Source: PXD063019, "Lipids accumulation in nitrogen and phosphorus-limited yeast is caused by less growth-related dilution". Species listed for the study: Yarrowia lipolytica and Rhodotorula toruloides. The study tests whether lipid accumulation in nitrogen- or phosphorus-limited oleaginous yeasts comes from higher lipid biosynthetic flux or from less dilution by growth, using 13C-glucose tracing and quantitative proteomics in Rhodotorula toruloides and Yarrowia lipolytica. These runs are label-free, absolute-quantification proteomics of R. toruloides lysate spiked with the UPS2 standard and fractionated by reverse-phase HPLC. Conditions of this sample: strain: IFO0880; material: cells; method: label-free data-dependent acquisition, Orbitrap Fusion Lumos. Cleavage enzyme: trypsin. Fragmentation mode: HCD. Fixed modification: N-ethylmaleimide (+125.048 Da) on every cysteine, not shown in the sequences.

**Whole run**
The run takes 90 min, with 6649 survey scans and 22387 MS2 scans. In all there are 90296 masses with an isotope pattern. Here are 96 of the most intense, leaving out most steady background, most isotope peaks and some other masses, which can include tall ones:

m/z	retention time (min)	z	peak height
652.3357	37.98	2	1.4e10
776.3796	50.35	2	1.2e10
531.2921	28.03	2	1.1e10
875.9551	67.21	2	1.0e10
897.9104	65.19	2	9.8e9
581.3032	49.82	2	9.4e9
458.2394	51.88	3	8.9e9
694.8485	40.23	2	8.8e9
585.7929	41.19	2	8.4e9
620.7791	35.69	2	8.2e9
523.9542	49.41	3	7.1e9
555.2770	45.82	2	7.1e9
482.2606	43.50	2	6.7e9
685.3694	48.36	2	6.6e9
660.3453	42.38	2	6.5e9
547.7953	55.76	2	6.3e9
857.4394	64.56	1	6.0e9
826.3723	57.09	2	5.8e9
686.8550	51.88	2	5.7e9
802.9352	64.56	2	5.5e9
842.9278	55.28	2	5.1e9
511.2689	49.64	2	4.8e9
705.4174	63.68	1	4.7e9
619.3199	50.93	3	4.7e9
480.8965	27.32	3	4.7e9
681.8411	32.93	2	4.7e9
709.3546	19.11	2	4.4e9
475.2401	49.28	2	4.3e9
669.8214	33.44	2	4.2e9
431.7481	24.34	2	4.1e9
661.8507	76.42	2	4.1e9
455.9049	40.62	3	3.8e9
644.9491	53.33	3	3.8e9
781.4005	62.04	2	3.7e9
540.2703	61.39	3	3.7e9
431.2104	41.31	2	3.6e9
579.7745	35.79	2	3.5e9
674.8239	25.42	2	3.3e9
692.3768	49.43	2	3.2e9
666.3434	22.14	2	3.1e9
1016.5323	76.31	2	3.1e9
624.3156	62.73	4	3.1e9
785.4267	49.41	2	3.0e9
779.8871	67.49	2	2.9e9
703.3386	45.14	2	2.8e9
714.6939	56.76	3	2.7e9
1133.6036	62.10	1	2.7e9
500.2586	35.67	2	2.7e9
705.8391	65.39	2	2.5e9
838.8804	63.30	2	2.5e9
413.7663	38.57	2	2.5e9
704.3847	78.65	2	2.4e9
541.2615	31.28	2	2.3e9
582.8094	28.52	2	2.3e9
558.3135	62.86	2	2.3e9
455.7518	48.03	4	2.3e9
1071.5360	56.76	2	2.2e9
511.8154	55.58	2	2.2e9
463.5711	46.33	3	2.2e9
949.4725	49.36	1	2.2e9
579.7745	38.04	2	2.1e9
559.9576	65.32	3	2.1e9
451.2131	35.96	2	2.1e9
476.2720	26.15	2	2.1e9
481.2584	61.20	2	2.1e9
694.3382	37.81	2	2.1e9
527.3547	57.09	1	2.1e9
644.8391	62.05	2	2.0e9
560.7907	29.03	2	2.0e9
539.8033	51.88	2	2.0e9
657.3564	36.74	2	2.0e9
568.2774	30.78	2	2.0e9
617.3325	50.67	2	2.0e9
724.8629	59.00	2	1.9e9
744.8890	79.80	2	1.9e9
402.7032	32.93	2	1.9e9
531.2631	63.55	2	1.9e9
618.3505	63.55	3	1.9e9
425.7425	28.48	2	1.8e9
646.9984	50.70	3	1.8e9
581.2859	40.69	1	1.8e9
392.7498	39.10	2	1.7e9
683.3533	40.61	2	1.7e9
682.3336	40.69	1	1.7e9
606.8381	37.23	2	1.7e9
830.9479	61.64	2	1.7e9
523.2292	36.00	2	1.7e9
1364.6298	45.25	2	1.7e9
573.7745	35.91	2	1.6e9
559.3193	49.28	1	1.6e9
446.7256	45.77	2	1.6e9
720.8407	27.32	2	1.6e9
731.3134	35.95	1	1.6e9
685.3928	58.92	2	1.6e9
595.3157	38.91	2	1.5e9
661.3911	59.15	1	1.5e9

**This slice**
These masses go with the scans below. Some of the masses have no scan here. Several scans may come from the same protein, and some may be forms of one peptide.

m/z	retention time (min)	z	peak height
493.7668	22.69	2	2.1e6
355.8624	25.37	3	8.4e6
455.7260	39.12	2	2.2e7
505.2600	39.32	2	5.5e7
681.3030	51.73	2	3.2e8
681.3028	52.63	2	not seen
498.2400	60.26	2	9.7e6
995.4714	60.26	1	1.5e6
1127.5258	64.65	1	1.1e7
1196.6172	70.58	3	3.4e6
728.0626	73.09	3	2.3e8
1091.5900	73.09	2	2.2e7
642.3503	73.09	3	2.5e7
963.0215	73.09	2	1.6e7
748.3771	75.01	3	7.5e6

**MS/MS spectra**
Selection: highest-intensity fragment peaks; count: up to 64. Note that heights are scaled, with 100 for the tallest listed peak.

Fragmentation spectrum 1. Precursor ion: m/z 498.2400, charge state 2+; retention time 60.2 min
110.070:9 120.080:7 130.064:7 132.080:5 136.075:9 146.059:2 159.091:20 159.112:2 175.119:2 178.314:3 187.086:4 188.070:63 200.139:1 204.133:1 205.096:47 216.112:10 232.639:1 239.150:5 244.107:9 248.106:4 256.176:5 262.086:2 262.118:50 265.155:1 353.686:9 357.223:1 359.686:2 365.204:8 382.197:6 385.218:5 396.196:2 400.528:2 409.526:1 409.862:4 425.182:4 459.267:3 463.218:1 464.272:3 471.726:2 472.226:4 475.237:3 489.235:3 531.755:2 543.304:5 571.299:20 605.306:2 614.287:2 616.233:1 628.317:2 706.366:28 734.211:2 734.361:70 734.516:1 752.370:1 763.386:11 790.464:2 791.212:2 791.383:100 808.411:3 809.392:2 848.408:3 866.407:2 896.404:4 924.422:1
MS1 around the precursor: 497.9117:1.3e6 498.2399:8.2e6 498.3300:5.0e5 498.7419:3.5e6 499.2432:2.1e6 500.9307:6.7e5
Fragment ions: y1 +W at 205.10, y2 +G at 262.12, y3 +Y at 425.18, y6 +REW at 896.40, b2 +VR at 256.18, b3 +E at 385.22, b4 +W at 571.30, b5 +Y at 734.36, b6 +G at 791.38, b6++ at 396.20, y1-H2O at 187.09, y2-H2O at 244.11, b2-NH3 at 239.15, a3 at 357.22, a4 at 543.30, a5 at 706.37, a6 at 763.39, parent-H2O++ at 489.24, internal REW at 472.23, immonium Y at 136.08, immonium W at 159.09
Sequences that fit:
1) VREWYGW: 99%
Protein: Nucleolar protein 56 (RHTO0S_05e08856g, A0A061ATF1)

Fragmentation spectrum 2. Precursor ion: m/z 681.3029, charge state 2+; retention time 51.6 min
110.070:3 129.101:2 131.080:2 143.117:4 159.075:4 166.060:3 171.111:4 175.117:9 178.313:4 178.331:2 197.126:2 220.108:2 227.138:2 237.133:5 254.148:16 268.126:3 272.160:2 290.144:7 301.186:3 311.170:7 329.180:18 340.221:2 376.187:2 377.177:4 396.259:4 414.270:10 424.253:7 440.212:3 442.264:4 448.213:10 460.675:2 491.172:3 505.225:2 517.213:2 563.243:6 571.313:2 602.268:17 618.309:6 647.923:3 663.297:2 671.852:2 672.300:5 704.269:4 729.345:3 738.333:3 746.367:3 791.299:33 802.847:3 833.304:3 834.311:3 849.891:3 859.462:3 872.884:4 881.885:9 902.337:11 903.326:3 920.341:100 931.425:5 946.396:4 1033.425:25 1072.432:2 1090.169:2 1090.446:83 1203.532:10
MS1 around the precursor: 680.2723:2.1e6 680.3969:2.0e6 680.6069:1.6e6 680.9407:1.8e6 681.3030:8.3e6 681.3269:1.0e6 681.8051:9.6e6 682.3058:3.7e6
Fragment ions: y1 +R at 175.12, y2 +D at 290.14, y3 +S at 377.18, y4 +A at 448.21, y5 +D at 563.24, y6 +C at 791.30, y7 +E at 920.34, y7++ at 460.68, y8 +I at 1033.43, y8++ at 517.21, y9 +G at 1090.45, y10 +L at 1203.53, y10++ at 602.27, b2 +GT at 159.08, b3 +L at 272.16, b4 +G at 329.18, b5 +I at 442.26, b6 +E at 571.31, y7-H2O at 902.34, y7-NH3 at 903.33, y9-H2O at 1072.43, b3-H2O at 254.15, b4-H2O at 311.17, b5-H2O at 424.25, a2 at 131.08, a4 at 301.19, a5 at 414.27, parent-H2O++ at 672.30, internal LG-CO at 143.12, internal LG at 171.11
Sequences that fit:
1) GTLGIECDASDR: 99%
Protein: Nucleolar protein 56 (RHTO0S_05e08856g, A0A061ATF1)

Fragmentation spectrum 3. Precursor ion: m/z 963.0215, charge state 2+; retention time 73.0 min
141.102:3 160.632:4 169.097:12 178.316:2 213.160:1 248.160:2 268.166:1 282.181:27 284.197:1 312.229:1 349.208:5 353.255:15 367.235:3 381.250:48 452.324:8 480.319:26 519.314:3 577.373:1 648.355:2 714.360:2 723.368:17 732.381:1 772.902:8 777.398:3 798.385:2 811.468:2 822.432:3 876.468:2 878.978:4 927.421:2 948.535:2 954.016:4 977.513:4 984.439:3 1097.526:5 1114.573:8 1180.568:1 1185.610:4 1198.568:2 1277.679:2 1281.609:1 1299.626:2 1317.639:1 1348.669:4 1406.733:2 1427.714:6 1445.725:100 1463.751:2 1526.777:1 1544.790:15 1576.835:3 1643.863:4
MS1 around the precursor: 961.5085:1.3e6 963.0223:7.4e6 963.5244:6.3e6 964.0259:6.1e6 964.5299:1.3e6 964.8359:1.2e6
Fragment ions: y2 +TK at 248.16, y3 +T at 349.21, y5 +GI at 519.31, y6 +E at 648.36, y7 +E at 777.40, y8 +V at 876.47, y9 +T at 977.51, y10 +H at 1114.57, y11 +A at 1185.61, y12 +Y at 1348.67, y13 +P at 1445.73, y13++ at 723.37, y14 +V at 1544.79, y14++ at 772.90, y15 +V at 1643.86, y15++ at 822.43, y16++ +L at 878.98, b2 +PA at 169.10, b3 +L at 282.18, b4 +V at 381.25, b5 +V at 480.32, b6 +P at 577.37, b8 +YA at 811.47, b9 +H at 948.54, b12 +TVE at 1277.68, b13 +E at 1406.73, b14 +G at 1463.75, b14++ at 732.38, b15 +I at 1576.84, y13-H2O at 1427.71, y13-H2O++ at 714.36, y14-H2O at 1526.78, a2 at 141.10, a4 at 353.26, a5 at 452.32, parent-H2O++ at 954.02, internal LV at 213.16, internal ALV at 284.20, internal LVV at 312.23
Sequences that fit:
1) PALVVPYAHTVEEGITTK: 99%
Protein: BY PROTMAP: gi|472583343|gb|EMS20986.1| Glutathione S-transferase [Rhodosporidium toruloides NP11] gi|647401746|emb|CDR48101.1| RHTO0S16e01266g1_1 [Rhodosporidium toruloides] (FGENESH: predicted gene_2.276, A0A0K3CDI5)

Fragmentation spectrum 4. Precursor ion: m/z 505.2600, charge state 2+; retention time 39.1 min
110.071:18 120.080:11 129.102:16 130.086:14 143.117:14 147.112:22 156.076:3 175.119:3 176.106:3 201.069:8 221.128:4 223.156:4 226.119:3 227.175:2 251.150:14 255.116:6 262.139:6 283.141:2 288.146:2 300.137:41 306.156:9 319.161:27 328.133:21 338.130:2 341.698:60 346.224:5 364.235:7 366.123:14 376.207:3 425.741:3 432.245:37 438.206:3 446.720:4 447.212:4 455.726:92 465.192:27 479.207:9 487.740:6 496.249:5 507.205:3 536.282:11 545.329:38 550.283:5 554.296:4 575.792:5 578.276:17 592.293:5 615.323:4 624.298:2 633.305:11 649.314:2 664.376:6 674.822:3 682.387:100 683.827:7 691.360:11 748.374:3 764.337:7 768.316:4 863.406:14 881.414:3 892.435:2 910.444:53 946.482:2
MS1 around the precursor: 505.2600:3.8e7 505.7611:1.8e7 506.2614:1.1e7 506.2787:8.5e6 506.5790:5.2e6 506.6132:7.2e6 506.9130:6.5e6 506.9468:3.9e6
Fragment ions: y1 +K at 147.11, y2 +D at 262.14, y3 +G at 319.16, y4 +I at 432.25, y5 +L at 545.33, y6 +H at 682.39, y6++ at 341.70, y7 +C at 910.44, y7++ at 455.73, b2 +VC at 328.13, b3 +H at 465.19, b4 +L at 578.28, b5 +I at 691.36, b6 +G at 748.37, b7 +D at 863.41, y1-H2O at 129.10, y1-NH3 at 130.09, y6-H2O at 664.38, y7-H2O at 892.44, y7-H2O++ at 446.72, y7-NH3++ at 447.21, a2 at 300.14, a4 at 550.28, internal HL-CO at 223.16, internal LI at 227.18, internal HL at 251.15, internal CH-CO at 338.13, internal HLI at 364.24, internal CH at 366.12, internal CHL at 479.21, internal CHLI at 592.29, immonium H at 110.07
Sequences that fit:
1) VCHLIGDK: 99%
Protein: Nucleolar protein 56 (RHTO0S_05e08856g, A0A061ATF1)

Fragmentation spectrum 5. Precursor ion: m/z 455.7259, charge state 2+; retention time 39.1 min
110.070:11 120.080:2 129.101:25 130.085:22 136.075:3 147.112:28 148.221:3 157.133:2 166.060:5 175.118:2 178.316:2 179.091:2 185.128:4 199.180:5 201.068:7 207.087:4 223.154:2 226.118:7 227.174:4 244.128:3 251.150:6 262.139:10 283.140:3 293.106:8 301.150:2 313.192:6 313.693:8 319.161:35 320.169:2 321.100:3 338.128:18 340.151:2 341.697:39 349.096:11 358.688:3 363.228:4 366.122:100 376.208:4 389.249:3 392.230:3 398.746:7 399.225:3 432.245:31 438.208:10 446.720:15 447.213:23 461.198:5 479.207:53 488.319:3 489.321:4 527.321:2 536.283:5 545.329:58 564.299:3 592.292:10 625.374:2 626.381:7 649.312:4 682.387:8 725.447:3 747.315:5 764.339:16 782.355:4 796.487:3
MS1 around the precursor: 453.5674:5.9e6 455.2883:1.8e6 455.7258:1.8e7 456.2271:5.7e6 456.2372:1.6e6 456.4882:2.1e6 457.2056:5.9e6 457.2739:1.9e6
Compared with scan 4, the neutral mass is about 99.07 Da lighter. Shared peaks include scan 4's y1, y2, y3, y4, y5, y6 and y6++. Moved by the same mass: scan 4's b3 to 366.12 (b2 here), b4 to 479.21 (b3 here), b5 to 592.29 (b4 here), b6 to 649.31 (b5 here), b7 to 764.34 (b6 here).
Fragment ions: y1 +K at 147.11, y2 +D at 262.14, y3 +G at 319.16, y4 +I at 432.25, y5 +L at 545.33, y6 +H at 682.39, y6++ at 341.70, b2 +CH at 366.12, b3 +L at 479.21, b4 +I at 592.29, b5 +G at 649.31, b6 +D at 764.34, y1-H2O at 129.10, y1-NH3 at 130.09, y2-H2O at 244.13, y3-H2O at 301.15, y5-H2O at 527.32, b3-H2O at 461.20, a1 at 201.07, a2 at 338.13, a4 at 564.30, parent-H2O++ at 446.72, parent-NH3++ at 447.21, internal LI-CO at 199.18, internal HL-CO at 223.15, internal LI at 227.17, internal HL at 251.15, internal LIGD at 399.23, immonium H at 110.07
Sequences that fit:
1) CHLIGDK: 99%
Protein: Nucleolar protein 56 (RHTO0S_05e08856g, A0A061ATF1)

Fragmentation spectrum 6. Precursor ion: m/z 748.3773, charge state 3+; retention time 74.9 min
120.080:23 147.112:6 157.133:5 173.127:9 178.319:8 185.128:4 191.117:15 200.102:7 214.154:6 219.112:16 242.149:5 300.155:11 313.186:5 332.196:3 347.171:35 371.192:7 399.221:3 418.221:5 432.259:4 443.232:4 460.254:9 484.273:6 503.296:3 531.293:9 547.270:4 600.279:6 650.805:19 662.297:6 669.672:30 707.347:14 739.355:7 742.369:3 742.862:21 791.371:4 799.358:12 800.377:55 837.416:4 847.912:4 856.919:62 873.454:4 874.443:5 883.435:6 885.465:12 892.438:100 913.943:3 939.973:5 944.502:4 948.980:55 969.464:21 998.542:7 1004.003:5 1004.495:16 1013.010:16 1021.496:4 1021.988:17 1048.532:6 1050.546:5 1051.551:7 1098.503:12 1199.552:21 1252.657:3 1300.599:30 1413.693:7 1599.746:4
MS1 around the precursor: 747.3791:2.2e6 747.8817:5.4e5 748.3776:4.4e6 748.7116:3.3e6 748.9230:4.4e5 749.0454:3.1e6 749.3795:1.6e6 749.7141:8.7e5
Fragment ions: y1 +K at 147.11, y5 at 547.27, y6 +D at 662.30, y7 +H at 799.36, y9 +GL at 969.46, y10 +E at 1098.50, y11 +T at 1199.55, y11++ at 600.28, y12 +T at 1300.60, y12++ at 650.81, y13 +L at 1413.69, y13++ at 707.35, y14++ +A at 742.86, y15 +D at 1599.75, y15++ at 800.38, y16++ +L at 856.92, y17++ +A at 892.44, y19++ +QL at 1013.01, y20++ +A at 1048.53, b2 +FA at 219.11, b3 +Q at 347.17, b4 +L at 460.25, b5 +A at 531.29, b18++ at 948.98, y15-H2O++ at 791.37, y16-H2O++ at 847.91, y17-H2O++ at 883.44, y19-H2O++ at 1004.00, y19-NH3++ at 1004.50, b4-NH3 at 443.23, b18-H2O++ at 939.97, a2 at 191.12, a4 at 432.26, a5 at 503.30, parent-H2O+++ at 742.37, internal LA-CO at 157.13, internal LA at 185.13, internal AQ at 200.10, internal QL-CO at 214.15, internal QL at 242.15, internal ALD at 300.16, internal AQL at 313.19, internal ALDA at 371.19, immonium F at 120.08
Sequences that fit:
1) FAQLALDALTTEGLHDEAAEK: 99%
Protein: Nucleoporin Nup120/160-domain containing protein (FGENESH: predicted gene_9.395, A0A0K3CJT4)

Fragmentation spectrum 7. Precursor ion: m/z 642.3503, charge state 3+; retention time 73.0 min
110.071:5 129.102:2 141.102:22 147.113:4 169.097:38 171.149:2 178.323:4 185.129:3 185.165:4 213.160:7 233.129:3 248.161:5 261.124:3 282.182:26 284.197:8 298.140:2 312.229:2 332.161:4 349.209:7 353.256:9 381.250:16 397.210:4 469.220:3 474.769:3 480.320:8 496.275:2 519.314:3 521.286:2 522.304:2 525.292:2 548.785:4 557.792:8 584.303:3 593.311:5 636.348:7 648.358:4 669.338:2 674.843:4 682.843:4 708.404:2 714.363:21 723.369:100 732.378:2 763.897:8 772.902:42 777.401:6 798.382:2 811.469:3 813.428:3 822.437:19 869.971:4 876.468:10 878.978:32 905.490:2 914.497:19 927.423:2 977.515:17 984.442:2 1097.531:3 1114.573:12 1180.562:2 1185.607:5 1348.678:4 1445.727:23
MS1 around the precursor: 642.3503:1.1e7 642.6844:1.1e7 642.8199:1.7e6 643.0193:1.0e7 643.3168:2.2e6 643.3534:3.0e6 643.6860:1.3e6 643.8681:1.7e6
Same neutral mass as scan 3, in a different charge state and at about the same time. The peaks in common include that scan's y10, y11, y12, y13, y13++, y14++, y15++ and y16++.
Fragment ions: y1 +K at 147.11, y2 +T at 248.16, y3 +T at 349.21, y5 +GI at 519.31, y6 +E at 648.36, y7 +E at 777.40, y8 +V at 876.47, y9 +T at 977.52, y10 +H at 1114.57, y10++ at 557.79, y11 +A at 1185.61, y11++ at 593.31, y12 +Y at 1348.68, y12++ at 674.84, y13 +P at 1445.73, y13++ at 723.37, y14++ +V at 772.90, y15++ +V at 822.44, y16++ +L at 878.98, y17++ +A at 914.50, b2 +PA at 169.10, b3 +L at 282.18, b4 +V at 381.25, b5 +V at 480.32, b8 +PYA at 811.47, b9++ +H at 474.77, b10++ +T at 525.29, b14++ at 732.38, y1-H2O at 129.10, y10-H2O++ at 548.79, y11-H2O++ at 584.30, y13-H2O++ at 714.36, y14-H2O++ at 763.90, y15-H2O++ at 813.43, y16-H2O++ at 869.97, y17-H2O++ at 905.49, a2 at 141.10, a4 at 353.26, parent-H2O+++ at 636.35, internal AL at 185.13, internal LV-CO at 185.17, internal LV at 213.16, internal PY-CO at 233.13, internal PY at 261.12, internal ALV at 284.20, internal LVV at 312.23, internal PYA at 332.16, internal PYAH at 469.22, internal PYAHTV at 669.34, immonium H at 110.07
Sequences that fit:
1) PALVVPYAHTVEEGITTK: 99%
Protein: BY PROTMAP: gi|472583343|gb|EMS20986.1| Glutathione S-transferase [Rhodosporidium toruloides NP11] gi|647401746|emb|CDR48101.1| RHTO0S16e01266g1_1 [Rhodosporidium toruloides] (FGENESH: predicted gene_2.276, A0A0K3CDI5)

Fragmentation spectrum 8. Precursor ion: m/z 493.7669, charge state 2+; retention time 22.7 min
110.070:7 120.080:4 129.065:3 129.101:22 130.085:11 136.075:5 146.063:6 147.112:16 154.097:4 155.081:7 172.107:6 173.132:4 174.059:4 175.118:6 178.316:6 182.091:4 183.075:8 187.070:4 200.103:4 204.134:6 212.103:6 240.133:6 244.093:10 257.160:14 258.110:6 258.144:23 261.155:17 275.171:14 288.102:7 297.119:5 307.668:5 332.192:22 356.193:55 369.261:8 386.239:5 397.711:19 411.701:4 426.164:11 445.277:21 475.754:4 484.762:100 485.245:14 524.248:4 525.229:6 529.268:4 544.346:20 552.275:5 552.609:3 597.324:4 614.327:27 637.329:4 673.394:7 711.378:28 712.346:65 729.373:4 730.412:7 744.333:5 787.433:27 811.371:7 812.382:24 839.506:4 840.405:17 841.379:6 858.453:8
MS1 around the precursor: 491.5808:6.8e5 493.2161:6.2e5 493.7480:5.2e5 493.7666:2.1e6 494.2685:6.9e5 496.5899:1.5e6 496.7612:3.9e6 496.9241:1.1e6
Fragment ions: y1 +K at 147.11, y2 +G at 204.13, y3 +G at 261.16, y4 +A at 332.19, y5 +L at 445.28, y6 +V at 544.35, y7 +E at 673.39, y8 +G at 730.41, y9 +G at 787.43, y10 +A at 858.45, b2 +QA at 200.10, b10 at 840.41, y1-H2O at 129.10, y1-NH3 at 130.09, b2-H2O at 182.09, b2-NH3 at 183.08, b4-NH3 at 297.12, b5-NH3 at 426.16, b6-H2O at 524.25, b6-NH3 at 525.23, b7-H2O at 637.33, a2 at 172.11, parent-H2O++ at 484.76, parent-NH3++ at 485.25, internal AG at 129.07, internal GE at 187.07, internal GGE at 244.09
Sequences that fit:
1) QAGGEVLAGGK: 99%
Protein: Multifunctional fusion protein (FGENESH: predicted gene_1.180, A0A0K3C438)

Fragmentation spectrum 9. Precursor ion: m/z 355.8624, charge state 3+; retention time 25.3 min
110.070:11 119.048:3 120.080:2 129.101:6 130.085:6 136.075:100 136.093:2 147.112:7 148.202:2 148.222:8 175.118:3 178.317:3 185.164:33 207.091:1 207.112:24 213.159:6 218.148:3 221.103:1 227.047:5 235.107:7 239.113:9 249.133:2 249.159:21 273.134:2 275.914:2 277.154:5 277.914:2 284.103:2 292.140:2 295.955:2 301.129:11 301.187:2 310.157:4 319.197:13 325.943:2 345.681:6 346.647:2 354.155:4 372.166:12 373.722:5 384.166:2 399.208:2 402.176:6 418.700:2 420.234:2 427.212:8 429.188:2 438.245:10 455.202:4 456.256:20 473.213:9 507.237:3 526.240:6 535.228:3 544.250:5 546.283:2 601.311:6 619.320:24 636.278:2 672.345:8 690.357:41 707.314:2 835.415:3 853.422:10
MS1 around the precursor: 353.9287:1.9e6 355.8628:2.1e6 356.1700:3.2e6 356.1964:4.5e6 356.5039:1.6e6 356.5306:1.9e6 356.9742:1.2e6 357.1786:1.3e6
Fragment ions: y1 +K at 147.11, y2 +A at 218.15, y3 +T at 319.20, y4 +H at 456.26, y5 +Y at 619.32, y6 +A at 690.36, y6++ at 345.68, y7 +Y at 853.42, y7++ at 427.21, b2 +VL at 213.16, y1-H2O at 129.10, y1-NH3 at 130.09, y3-H2O at 301.19, y4-H2O at 438.25, y5-H2O at 601.31, y6-H2O at 672.35, y7-H2O at 835.42, y7-NH3++ at 418.70, a2 at 185.16, internal YA-CO at 207.11, internal HT-H2O at 221.10, internal YA at 235.11, internal HT at 239.11, internal LY-CO at 249.16, internal YH-CO at 273.13, internal LY at 277.15, internal YH at 301.13, internal AYH at 372.17, internal YHT-H2O at 384.17, internal YHT at 402.18, internal AYHT at 473.21, internal YAYH at 535.23, immonium H at 110.07, immonium Y at 136.08
Sequences that fit:
1) VLYAYHTAK: 99%
Protein: Nucleoporin Nup120/160-domain containing protein (FGENESH: predicted gene_9.395, A0A0K3CJT4)

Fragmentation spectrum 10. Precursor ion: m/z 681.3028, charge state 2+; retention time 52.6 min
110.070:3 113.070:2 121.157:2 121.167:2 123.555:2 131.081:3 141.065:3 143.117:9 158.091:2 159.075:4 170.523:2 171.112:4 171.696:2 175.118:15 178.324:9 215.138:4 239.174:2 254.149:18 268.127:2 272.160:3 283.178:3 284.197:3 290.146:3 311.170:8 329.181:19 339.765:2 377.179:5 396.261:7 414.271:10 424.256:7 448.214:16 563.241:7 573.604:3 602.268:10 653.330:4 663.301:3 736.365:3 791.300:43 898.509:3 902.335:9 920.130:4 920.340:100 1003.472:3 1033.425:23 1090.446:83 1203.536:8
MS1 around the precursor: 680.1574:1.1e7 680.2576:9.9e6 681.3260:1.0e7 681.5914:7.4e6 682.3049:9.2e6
The same precursor as scan 2. The peaks in common include that scan's y4, y5, y6, y7, y8, y9, y10 and y10++.
Fragment ions: y1 +R at 175.12, y2 +D at 290.15, y3 +S at 377.18, y4 +A at 448.21, y5 +D at 563.24, y6 +C at 791.30, y7 +E at 920.34, y8 +I at 1033.43, y9 +G at 1090.45, y10 +L at 1203.54, y10++ at 602.27, b2 +GT at 159.08, b3 +L at 272.16, b4 +G at 329.18, y1-NH3 at 158.09, y7-H2O at 902.34, b2-H2O at 141.07, b3-H2O at 254.15, b4-H2O at 311.17, b5-H2O at 424.26, a2 at 131.08, internal LG-CO at 143.12, internal LG at 171.11, internal TL at 215.14, internal LGI at 284.20
Sequences that fit:
1) GTLGIECDASDR: 99%
Protein: Nucleolar protein 56 (RHTO0S_05e08856g, A0A061ATF1)

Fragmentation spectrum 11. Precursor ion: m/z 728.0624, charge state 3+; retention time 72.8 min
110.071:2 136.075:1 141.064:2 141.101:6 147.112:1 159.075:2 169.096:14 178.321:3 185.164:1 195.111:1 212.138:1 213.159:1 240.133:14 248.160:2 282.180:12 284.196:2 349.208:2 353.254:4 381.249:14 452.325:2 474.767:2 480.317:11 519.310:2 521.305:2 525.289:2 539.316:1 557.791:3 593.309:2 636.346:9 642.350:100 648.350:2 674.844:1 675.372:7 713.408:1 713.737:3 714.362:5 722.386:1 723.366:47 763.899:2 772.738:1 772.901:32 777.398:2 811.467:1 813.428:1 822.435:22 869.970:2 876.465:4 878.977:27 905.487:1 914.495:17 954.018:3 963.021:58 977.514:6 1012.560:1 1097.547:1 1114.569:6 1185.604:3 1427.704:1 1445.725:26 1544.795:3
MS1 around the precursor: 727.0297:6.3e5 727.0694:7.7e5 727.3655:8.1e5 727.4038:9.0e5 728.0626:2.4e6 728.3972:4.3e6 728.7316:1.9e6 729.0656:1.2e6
Against scan 7, this peptide measures about 257.14 Da heavier. The two peak together, so the shorter may have broken off the longer in the ion source. The peaks in common include that scan's y11++, y12++, y13, y13++, y14++, y15++, y16++ and y17++. Shifted by that mass: that scan's b3 to 539.32 (b6 here).
Fragment ions: y1 +K at 147.11, y2 +T at 248.16, y3 +T at 349.21, y5 +GI at 519.31, y6 +E at 648.35, y7 +E at 777.40, y8 +V at 876.47, y9 +T at 977.51, y10 +H at 1114.57, y10++ at 557.79, y11 +A at 1185.60, y11++ at 593.31, y12++ +Y at 674.84, y13 +P at 1445.73, y13++ at 723.37, y14 +V at 1544.80, y14++ at 772.90, y15++ +V at 822.44, y16++ +L at 878.98, y17++ +A at 914.50, y18++ +P at 963.02, y18+++ at 642.35, y19++ +V at 1012.56, y19+++ at 675.37, b2 +GT at 159.08, b6 at 539.32, y10-NH3 at 1097.55, y13-H2O at 1427.70, y13-H2O++ at 714.36, y14-H2O++ at 763.90, y15-H2O++ at 813.43, y16-H2O++ at 869.97, y17-H2O++ at 905.49, y18-H2O++ at 954.02, b2-H2O at 141.06, b3-H2O at 240.13, b6-H2O at 521.31, parent-NH3+++ at 722.39, internal PA-CO at 141.10, internal PA at 169.10, internal LV-CO at 185.16, internal LV at 213.16, internal PAL at 282.18, internal ALV at 284.20, internal VPAL at 381.25, internal PALVV at 480.32, immonium H at 110.07, immonium Y at 136.08
Sequences that fit:
1) GTVPALVVPYAHTVEEGITTK: 99%
Protein: BY PROTMAP: gi|472583343|gb|EMS20986.1| Glutathione S-transferase [Rhodosporidium toruloides NP11] gi|647401746|emb|CDR48101.1| RHTO0S16e01266g1_1 [Rhodosporidium toruloides] (FGENESH: predicted gene_2.276, A0A0K3CDI5)

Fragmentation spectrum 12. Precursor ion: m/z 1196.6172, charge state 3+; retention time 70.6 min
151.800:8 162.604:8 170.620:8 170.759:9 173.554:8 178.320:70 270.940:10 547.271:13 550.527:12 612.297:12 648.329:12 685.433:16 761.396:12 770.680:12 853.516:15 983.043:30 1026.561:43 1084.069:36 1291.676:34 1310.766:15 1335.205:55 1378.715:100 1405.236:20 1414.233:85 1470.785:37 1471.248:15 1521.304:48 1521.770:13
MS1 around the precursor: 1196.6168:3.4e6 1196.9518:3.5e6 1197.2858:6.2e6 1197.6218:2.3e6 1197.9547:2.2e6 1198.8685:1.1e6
Fragment ions: y6 at 685.43, y8 +PA at 853.52, y13 at 1310.77, y19++ at 983.04, y20++ +S at 1026.56, y21++ +D at 1084.07, y25++ at 1291.68, y26++ +S at 1335.21, y27++ +S at 1378.72, y28++ +A at 1414.23, y29++ +L at 1470.79, y30++ +T at 1521.30, b6 at 547.27, b7 +T at 648.33, b8 +L at 761.40, y28-H2O++ at 1405.24
Sequences that fit:
1) SSSTALTLASSSQSIDSPQASRN(deam)GSLLSPAPQTLVK: 85%
2) something unlisted: 15%
Protein: Nucleoporin Nup120/160-domain containing protein (FGENESH: predicted gene_9.395, A0A0K3CJT4)

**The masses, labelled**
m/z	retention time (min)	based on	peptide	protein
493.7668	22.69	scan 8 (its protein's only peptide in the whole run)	QAGGEVLAGGK	Multifunctional fusion protein (A0A0K3C438) (rests on one peptide)
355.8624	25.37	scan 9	VLYAYHTAK	Nucleoporin Nup120/160-domain containing protein (A0A0K3CJT4)
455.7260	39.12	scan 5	CHLIGDK	Nucleolar protein 56 (A0A061ATF1)
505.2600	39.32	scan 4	VCHLIGDK	Nucleolar protein 56 (A0A061ATF1)
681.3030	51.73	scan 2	GTLGIECDASDR	Nucleolar protein 56 (A0A061ATF1)
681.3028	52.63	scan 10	GTLGIECDASDR	Nucleolar protein 56 (A0A061ATF1)
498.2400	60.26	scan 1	VREWYGW	Nucleolar protein 56 (A0A061ATF1)
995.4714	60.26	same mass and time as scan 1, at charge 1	VREWYGW	Nucleolar protein 56 (A0A061ATF1)
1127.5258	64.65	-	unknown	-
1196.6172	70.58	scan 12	SSSTALTLASSSQSIDSPQASRN(deam)GSLLSPAPQTLVK	Nucleoporin Nup120/160-domain containing protein (A0A0K3CJT4)
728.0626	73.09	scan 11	GTVPALVVPYAHTVEEGITTK	BY PROTMAP: gi|472583343|gb|EMS20986.1| Glutathione S-transferase [Rhodosporidium toruloides NP11] gi|647401746|emb|CDR48101.1| RHTO0S16e01266g1_1 [Rhodosporidium toruloides] (A0A0K3CDI5)
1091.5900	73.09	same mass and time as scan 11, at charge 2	GTVPALVVPYAHTVEEGITTK	BY PROTMAP: gi|472583343|gb|EMS20986.1| Glutathione S-transferase [Rhodosporidium toruloides NP11] gi|647401746|emb|CDR48101.1| RHTO0S16e01266g1_1 [Rhodosporidium toruloides] (A0A0K3CDI5)
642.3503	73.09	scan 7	PALVVPYAHTVEEGITTK	BY PROTMAP: gi|472583343|gb|EMS20986.1| Glutathione S-transferase [Rhodosporidium toruloides NP11] gi|647401746|emb|CDR48101.1| RHTO0S16e01266g1_1 [Rhodosporidium toruloides] (A0A0K3CDI5)
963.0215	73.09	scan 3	PALVVPYAHTVEEGITTK	BY PROTMAP: gi|472583343|gb|EMS20986.1| Glutathione S-transferase [Rhodosporidium toruloides NP11] gi|647401746|emb|CDR48101.1| RHTO0S16e01266g1_1 [Rhodosporidium toruloides] (A0A0K3CDI5)
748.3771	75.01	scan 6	FAQLALDALTTEGLHDEAAEK	Nucleoporin Nup120/160-domain containing protein (A0A0K3CJT4)

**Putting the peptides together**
- Scans 1, 2, 4, 5 and 10: 4 peptides of Nucleolar protein 56 (RHTO0S_05e08856g, A0A061ATF1). These scans cover residues 104-115, 187-193 and 211-218 of its 510 residues.
- Scans 3, 7 and 11: 2 peptides of BY PROTMAP: gi|472583343|gb|EMS20986.1| Glutathione S-transferase [Rhodosporidium toruloides NP11] gi|647401746|emb|CDR48101.1| RHTO0S16e01266g1_1 [Rhodosporidium toruloides] (FGENESH: predicted gene_2.276, A0A0K3CDI5). These scans cover residues 61-81 of its 310 residues.
- Scans 6, 9 and 12: 3 peptides of Nucleoporin Nup120/160-domain containing protein (FGENESH: predicted gene_9.395, A0A0K3CJT4). These scans cover residues 384-419, 1128-1148 and 1234-1242 of its 1580 residues.